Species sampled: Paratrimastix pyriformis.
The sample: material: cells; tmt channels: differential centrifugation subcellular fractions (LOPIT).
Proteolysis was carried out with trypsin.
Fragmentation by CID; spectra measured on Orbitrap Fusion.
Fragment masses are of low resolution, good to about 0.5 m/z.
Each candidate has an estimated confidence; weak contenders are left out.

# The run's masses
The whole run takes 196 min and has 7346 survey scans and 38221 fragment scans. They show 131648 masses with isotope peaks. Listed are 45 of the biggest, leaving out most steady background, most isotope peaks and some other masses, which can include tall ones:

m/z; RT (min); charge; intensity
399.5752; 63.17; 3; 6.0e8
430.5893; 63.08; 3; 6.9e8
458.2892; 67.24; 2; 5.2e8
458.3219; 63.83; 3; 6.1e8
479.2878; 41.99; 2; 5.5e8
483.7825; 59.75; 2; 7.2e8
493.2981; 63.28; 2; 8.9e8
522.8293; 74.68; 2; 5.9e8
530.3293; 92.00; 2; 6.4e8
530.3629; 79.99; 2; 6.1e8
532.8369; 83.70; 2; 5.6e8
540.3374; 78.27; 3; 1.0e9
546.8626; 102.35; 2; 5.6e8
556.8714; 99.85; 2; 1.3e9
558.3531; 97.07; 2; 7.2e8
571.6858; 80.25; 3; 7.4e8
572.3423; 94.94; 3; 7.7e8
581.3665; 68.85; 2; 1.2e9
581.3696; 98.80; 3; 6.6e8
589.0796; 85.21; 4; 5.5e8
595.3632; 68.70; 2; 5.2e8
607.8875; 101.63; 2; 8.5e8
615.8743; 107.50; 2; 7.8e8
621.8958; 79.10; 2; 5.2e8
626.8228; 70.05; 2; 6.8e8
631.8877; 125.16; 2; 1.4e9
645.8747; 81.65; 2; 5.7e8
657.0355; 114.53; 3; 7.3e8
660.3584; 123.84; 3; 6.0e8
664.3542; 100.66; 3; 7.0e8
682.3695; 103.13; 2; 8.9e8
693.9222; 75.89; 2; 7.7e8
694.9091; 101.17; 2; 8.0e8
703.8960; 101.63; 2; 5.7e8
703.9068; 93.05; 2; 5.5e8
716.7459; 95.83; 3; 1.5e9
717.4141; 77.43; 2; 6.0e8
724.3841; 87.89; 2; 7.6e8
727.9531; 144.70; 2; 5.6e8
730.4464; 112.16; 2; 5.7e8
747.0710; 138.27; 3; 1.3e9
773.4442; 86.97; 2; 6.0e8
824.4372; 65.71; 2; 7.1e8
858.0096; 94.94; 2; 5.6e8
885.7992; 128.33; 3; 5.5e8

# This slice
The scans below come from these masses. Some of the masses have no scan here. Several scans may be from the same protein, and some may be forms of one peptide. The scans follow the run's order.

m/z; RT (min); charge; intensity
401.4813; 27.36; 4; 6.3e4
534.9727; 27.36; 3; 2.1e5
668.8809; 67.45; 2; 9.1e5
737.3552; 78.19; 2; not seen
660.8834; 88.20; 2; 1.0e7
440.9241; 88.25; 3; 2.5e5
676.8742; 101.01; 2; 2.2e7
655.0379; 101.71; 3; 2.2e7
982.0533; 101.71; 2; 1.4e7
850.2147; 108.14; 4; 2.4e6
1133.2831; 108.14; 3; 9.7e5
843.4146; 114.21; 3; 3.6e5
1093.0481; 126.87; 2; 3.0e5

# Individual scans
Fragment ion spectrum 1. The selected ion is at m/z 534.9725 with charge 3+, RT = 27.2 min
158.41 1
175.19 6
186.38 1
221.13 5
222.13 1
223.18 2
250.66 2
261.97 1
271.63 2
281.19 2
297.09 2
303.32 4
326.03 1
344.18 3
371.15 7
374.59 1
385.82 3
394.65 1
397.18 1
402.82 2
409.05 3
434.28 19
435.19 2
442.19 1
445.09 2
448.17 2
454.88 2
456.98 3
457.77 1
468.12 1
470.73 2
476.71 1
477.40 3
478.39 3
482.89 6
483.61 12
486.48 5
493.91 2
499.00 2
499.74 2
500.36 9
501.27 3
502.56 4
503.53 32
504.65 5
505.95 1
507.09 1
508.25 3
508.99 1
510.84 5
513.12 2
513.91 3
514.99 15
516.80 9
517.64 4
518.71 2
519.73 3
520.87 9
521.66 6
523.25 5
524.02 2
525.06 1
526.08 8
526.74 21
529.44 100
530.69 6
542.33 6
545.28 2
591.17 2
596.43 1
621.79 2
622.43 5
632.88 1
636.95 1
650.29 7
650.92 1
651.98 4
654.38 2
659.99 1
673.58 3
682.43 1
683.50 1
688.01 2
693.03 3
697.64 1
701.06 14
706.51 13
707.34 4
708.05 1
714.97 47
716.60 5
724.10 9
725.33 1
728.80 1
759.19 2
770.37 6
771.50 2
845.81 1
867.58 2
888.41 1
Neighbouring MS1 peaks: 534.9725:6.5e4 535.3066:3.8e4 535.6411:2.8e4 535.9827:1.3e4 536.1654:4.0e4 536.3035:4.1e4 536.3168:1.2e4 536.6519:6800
Sequence: [TMT6plex]-RRPPPPAGPSGER - secure
Peak annotations:
  175.19 y1
  344.18 y3-NH3
  434.28 y9²⁺
  448.17 y4
  482.89 y10²⁺
  520.87 b8-H2O²⁺
  542.33 b2
  714.97 b12²⁺
  770.37 y8
  771.50 y8+i

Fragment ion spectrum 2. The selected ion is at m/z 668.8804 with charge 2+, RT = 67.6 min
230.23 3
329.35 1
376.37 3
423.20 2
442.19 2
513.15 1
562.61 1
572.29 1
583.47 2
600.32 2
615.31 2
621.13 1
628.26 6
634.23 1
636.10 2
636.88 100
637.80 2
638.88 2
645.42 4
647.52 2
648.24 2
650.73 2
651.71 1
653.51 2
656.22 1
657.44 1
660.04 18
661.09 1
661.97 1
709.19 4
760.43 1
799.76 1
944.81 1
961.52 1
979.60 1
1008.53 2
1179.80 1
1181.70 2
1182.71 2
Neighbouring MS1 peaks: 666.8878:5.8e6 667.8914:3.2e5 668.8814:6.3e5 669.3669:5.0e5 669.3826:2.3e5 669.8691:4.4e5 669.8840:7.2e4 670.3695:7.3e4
Sequence: [TMT6plex]-VLADM[Oxidation]GEK[TMT6plex] - secure
Peak annotations:
  376.37 y1
  628.26 b4
  660.04 prec-H2O²⁺
  709.19 y4

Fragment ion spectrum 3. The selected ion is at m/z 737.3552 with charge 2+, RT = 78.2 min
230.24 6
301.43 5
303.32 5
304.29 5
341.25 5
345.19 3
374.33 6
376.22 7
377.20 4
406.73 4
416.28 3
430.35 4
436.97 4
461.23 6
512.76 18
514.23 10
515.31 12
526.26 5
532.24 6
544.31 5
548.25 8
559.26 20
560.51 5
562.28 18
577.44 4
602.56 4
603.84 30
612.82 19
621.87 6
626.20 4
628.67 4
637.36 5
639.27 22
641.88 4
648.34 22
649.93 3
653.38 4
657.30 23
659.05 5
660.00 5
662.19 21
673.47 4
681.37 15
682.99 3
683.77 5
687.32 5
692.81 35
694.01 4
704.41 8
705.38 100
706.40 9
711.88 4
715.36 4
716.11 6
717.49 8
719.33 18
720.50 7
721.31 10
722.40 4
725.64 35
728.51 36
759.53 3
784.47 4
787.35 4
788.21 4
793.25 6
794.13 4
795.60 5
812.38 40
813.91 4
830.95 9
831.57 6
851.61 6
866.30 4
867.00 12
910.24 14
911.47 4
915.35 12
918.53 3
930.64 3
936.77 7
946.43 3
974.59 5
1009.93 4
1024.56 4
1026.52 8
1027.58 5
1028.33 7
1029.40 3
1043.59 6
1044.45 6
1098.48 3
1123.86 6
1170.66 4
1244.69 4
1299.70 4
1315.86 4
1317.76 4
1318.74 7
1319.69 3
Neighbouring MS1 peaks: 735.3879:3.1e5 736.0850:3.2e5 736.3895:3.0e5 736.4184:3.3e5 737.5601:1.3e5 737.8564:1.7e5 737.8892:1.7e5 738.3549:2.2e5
Sequence: [TMT6plex]-SVGAHMPDVTAC[Carbamidomethyl] - secure
Peak annotations:
  416.28 b2
  512.76 b8²⁺
  526.26 b4-H2O
  544.31 b4
  562.28 b9²⁺
  603.84 b10-H2O²⁺
  612.82 b10²⁺
  648.34 b11²⁺
  653.38 a5
  662.19 y6
  681.37 b5
  728.51 prec-H2O²⁺
  793.25 y7
  794.13 y7+i
  812.38 b6
  1024.56 b8

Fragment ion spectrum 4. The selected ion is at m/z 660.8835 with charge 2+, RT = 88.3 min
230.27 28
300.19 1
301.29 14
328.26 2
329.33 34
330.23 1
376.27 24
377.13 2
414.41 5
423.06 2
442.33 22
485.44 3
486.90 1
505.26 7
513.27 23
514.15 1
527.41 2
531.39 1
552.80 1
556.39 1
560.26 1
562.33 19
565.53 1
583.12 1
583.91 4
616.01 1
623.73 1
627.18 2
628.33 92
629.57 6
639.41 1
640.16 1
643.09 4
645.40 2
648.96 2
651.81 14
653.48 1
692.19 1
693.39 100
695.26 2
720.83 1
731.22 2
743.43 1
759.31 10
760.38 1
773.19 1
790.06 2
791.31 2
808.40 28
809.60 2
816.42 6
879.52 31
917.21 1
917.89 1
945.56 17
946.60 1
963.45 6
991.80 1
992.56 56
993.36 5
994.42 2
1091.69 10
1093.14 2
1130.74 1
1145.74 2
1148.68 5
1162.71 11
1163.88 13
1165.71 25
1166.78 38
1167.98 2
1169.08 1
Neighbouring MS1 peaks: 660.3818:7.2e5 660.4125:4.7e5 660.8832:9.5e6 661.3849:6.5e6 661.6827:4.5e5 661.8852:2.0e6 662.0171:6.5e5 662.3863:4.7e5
Against scan 2, the neutral mass is about 15.99 Da lighter. The peaks in common include that scan's b4 and y1. Moved by the same mass: that scan's y4 to 693.39.
Sequence: [TMT6plex]-VLADMGEK[TMT6plex] - secure
Peak annotations:
  301.29 a1
  329.33 b1
  376.27 y1
  377.13 y1+i
  414.41 a2
  442.33 b2
  485.44 a3
  505.26 y2
  513.27 b3
  514.15 b3+i
  562.33 y3
  628.33 b4
  651.81 prec-H2O²⁺
  693.39 y4
  759.31 b5
  760.38 b5+i
  808.40 y5
  816.42 b6
  879.52 y6
  945.56 b7
  946.60 b7+i
  992.56 y7
  993.36 y7+i

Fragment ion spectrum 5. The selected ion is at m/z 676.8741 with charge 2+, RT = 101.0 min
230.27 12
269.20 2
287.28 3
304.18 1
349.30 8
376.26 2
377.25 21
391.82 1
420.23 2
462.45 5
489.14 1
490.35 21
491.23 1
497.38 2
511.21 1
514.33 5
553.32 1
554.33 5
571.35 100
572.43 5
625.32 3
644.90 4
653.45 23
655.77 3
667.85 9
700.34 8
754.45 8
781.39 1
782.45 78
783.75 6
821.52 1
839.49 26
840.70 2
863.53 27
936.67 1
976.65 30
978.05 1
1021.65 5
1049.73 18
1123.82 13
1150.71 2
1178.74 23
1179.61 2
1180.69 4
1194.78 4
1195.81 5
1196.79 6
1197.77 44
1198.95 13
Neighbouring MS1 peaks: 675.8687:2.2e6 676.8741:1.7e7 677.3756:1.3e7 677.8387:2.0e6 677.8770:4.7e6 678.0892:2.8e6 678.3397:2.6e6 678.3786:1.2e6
Sequence: [TMT6plex]-FLYEGPIER - secure
Peak annotations:
  287.28 y2-NH3
  304.18 y2
  349.30 a1
  377.25 b1
  462.45 a2
  490.35 b2
  491.23 b2+i
  497.38 y4-NH3
  514.33 y4
  553.32 y5-H2O
  554.33 y5-NH3
  571.35 y5
  572.43 y5+i
  625.32 a3
  653.45 b3
  667.85 prec-H2O²⁺
  700.34 y6
  754.45 a4
  782.45 b4
  839.49 b5
  863.53 y7
  976.65 y8
  1021.65 a7
  1049.73 b7
  1150.71 a8
  1178.74 b8
  1179.61 b8+i

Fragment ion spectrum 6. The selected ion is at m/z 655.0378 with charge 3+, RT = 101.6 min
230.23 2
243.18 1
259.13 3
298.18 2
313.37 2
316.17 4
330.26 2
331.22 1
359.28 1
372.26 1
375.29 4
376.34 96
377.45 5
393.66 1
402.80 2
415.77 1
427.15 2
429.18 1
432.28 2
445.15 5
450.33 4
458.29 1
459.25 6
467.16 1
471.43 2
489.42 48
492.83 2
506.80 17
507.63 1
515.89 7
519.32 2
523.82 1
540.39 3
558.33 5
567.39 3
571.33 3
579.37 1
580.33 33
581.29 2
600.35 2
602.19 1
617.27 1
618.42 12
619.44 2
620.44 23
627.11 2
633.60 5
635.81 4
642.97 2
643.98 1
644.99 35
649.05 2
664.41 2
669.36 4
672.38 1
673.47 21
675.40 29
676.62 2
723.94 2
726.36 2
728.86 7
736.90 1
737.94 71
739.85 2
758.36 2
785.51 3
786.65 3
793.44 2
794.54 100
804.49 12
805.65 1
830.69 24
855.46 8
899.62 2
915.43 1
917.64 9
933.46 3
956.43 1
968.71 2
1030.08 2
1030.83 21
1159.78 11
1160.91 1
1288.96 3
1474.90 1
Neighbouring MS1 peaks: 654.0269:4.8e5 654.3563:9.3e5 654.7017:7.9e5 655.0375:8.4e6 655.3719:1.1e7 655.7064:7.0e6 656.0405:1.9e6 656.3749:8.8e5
Sequence: [TMT6plex]-TTSTPISLEEGELK[TMT6plex] - secure
Peak annotations:
  376.34 y1
  377.45 y1+i
  402.80 y5²⁺
  450.33 b7-H2O²⁺
  459.25 b7²⁺
  471.43 y2-H2O
  489.42 y2
  506.80 b8-H2O²⁺
  515.89 b8²⁺
  519.32 b3
  567.39 y8²⁺
  580.33 b9²⁺
  600.35 y3-H2O
  618.42 y3
  619.44 y3+i
  620.44 b4
  644.99 b10²⁺
  673.47 b11²⁺
  675.40 y4
  737.94 b12²⁺
  785.51 b13-H2O²⁺
  794.54 b13²⁺
  804.49 y5
  805.65 y5+i
  830.69 b6
  899.62 b7-H2O
  917.64 b7
  933.46 y6
  1030.83 b8
  1159.78 b9
  1160.91 b9+i
  1288.96 b10

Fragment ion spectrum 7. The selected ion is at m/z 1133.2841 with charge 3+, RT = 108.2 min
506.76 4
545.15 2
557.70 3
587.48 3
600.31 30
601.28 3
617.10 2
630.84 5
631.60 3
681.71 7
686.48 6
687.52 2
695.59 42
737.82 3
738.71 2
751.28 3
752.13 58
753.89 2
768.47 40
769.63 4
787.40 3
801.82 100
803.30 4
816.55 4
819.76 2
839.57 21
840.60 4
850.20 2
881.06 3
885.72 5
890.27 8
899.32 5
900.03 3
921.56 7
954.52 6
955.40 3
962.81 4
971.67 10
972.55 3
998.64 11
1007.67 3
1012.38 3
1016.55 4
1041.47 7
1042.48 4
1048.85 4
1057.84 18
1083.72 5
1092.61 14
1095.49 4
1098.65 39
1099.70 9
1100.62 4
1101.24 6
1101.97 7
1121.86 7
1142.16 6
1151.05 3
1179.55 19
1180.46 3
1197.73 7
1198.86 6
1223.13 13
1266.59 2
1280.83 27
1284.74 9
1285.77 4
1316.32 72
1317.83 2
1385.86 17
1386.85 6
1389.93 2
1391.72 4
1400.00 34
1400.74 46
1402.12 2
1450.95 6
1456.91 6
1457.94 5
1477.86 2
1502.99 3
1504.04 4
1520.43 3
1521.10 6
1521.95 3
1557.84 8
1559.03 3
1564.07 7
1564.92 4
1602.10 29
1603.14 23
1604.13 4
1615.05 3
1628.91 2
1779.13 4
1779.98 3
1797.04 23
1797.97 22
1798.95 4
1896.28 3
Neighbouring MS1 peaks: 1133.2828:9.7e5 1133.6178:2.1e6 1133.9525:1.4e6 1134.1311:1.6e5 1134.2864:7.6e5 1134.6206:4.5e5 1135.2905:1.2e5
Sequence: [TMT6plex]-K[TMT6plex]VPTQTFEIVPAATATSVGSDAPAPGSSPR - secure
Peak annotations:
  587.48 b1
  600.31 y6
  601.28 y6+i
  695.59 b8²⁺
  752.13 b9²⁺
  768.47 y8
  769.63 y8+i
  801.82 b10²⁺
  839.57 y9
  840.60 y9+i
  954.52 y10
  955.40 y10+i
  971.67 b14²⁺
  1057.84 b16²⁺
  1092.61 b17-H2O²⁺ or b17-NH3²⁺
  1098.65 y12
  1099.70 y12+i
  1101.24 b17²⁺
  1179.55 b19²⁺
  1197.73 y13
  1198.86 y13+i
  1223.13 b20²⁺
  1284.74 y14
  1285.77 y14+i
  1385.86 y15
  1386.85 y15+i
  1389.93 b8
  1400.00 b24²⁺
  1456.91 y16
  1457.94 y16+i
  1502.99 b9
  1520.43 b27²⁺
  1557.84 y17
  1559.03 y17+i
  1564.07 b28²⁺
  1602.10 b10
  1603.14 b10+i
  1628.91 y18
  1797.04 y20
  1797.97 y20+i

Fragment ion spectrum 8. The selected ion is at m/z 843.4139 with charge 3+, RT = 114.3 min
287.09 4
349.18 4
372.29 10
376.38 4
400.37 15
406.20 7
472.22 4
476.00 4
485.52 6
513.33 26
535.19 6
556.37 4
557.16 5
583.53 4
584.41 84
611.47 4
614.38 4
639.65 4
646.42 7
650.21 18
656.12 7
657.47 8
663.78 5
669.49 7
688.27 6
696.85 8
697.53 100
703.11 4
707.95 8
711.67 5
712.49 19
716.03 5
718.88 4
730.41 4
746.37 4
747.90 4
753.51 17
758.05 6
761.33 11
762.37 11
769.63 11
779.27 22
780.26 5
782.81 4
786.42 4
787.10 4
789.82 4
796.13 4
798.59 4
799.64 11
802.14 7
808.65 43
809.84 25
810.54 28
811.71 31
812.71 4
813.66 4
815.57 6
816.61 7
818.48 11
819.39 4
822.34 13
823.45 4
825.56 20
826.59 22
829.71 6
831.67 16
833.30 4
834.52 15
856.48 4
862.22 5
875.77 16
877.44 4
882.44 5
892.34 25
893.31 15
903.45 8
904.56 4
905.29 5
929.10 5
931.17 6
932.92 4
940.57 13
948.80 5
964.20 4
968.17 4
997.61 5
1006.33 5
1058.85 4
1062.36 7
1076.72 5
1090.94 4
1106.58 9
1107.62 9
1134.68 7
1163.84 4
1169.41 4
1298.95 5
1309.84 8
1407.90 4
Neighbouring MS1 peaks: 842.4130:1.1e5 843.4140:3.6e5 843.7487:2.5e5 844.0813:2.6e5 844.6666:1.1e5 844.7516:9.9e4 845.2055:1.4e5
Sequence: [TMT6plex]-ELSGTSVDGSM[Oxidation]ITLLEDEGSSR - probable
Peak annotations:
  349.18 y3
  406.20 y4
  472.22 b2
  535.19 y5
  650.21 y6
  753.51 b13-H2O²⁺
  761.33 y7-H2O
  762.37 b13²⁺
  779.27 y7
  780.26 y7+i
  786.42 b6-H2O
  875.77 b15²⁺
  892.34 y8
  893.31 y8+i
  903.45 b7
  904.56 b7+i
  1106.58 y10

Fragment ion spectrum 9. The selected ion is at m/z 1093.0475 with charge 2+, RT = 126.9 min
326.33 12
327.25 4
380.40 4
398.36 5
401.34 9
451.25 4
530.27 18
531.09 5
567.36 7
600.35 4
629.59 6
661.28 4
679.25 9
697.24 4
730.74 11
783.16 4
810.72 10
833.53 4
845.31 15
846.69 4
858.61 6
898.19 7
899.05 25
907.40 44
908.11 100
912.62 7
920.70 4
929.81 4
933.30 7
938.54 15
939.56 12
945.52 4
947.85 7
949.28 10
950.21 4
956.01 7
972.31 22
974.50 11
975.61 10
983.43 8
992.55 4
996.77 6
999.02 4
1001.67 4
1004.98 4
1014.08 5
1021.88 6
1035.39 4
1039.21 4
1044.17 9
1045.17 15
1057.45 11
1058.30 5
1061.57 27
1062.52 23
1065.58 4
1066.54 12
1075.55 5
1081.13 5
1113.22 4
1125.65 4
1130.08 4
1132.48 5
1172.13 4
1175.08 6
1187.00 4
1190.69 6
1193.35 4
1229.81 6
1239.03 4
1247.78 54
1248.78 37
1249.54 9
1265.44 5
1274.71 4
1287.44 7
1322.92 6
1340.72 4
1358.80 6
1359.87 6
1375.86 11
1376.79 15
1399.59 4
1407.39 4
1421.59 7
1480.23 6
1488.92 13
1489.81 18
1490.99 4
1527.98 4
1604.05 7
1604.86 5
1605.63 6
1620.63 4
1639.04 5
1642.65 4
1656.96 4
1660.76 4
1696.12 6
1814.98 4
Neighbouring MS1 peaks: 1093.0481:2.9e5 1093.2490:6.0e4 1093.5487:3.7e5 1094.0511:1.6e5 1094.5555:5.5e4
Sequence: ELEPLDLQGESEDTVEIIR - secure
Peak annotations:
  401.34 y3
  451.25 b4-H2O
  530.27 y4
  531.09 y4+i
  629.59 y5
  730.74 y6
  810.72 b7
  845.31 y7
  907.40 y16²⁺
  920.70 b8-H2O
  938.54 b8
  939.56 b8+i
  972.31 y17²⁺
  974.50 y8
  1061.57 y9
  1062.52 y9+i
  1190.69 y10
  1229.81 y11-H2O
  1247.78 y11
  1248.78 y11+i
  1340.72 b12
  1358.80 y12-NH3
  1359.87 y12-NH3+i
  1375.86 y12
  1488.92 y13

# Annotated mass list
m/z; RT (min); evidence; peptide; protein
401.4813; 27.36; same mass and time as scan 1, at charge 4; [TMT6plex]-RRPPPPAGPSGER; RRM domain-containing protein (A0ABQ8UIK3)
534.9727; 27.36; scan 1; [TMT6plex]-RRPPPPAGPSGER; RRM domain-containing protein (A0ABQ8UIK3)
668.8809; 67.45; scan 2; [TMT6plex]-VLADM[Oxidation]GEK[TMT6plex]; RRM domain-containing protein (A0ABQ8UIK3)
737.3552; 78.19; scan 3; [TMT6plex]-SVGAHMPDVTAC[Carbamidomethyl]; ZZ-type domain-containing protein (A0ABQ8UJT9)
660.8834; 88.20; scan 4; [TMT6plex]-VLADMGEK[TMT6plex]; RRM domain-containing protein (A0ABQ8UIK3)
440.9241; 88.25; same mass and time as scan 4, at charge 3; [TMT6plex]-VLADMGEK[TMT6plex]; RRM domain-containing protein (A0ABQ8UIK3)
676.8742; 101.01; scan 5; [TMT6plex]-FLYEGPIER; ZZ-type domain-containing protein (A0ABQ8UJT9)
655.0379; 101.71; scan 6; [TMT6plex]-TTSTPISLEEGELK[TMT6plex]; ZZ-type domain-containing protein (A0ABQ8UJT9)
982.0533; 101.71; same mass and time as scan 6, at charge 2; [TMT6plex]-TTSTPISLEEGELK[TMT6plex]; ZZ-type domain-containing protein (A0ABQ8UJT9)
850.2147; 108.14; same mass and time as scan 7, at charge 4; [TMT6plex]-K[TMT6plex]VPTQTFEIVPAATATSVGSDAPAPGSSPR; RRM domain-containing protein (A0ABQ8UIK3)
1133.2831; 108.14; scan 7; [TMT6plex]-K[TMT6plex]VPTQTFEIVPAATATSVGSDAPAPGSSPR; RRM domain-containing protein (A0ABQ8UIK3)
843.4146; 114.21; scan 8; [TMT6plex]-ELSGTSVDGSM[Oxidation]ITLLEDEGSSR; RRM domain-containing protein (A0ABQ8UIK3)
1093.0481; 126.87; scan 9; ELEPLDLQGESEDTVEIIR; ZZ-type domain-containing protein (A0ABQ8UJT9)

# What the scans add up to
- Scans 1, 2, 4, 7 and 8: 4 peptides of RRM domain-containing protein (PAPYR_5114, A0ABQ8UIK3). These scans cover residues 94-101, 116-145, 347-368 and 604-616 of its 744 residues.
- Scans 3, 5, 6 and 9: 4 peptides of ZZ-type domain-containing protein (PAPYR_6904, A0ABQ8UJT9). These scans cover residues 149-160, 171-189, 268-281 and 323-331 of its 727 residues.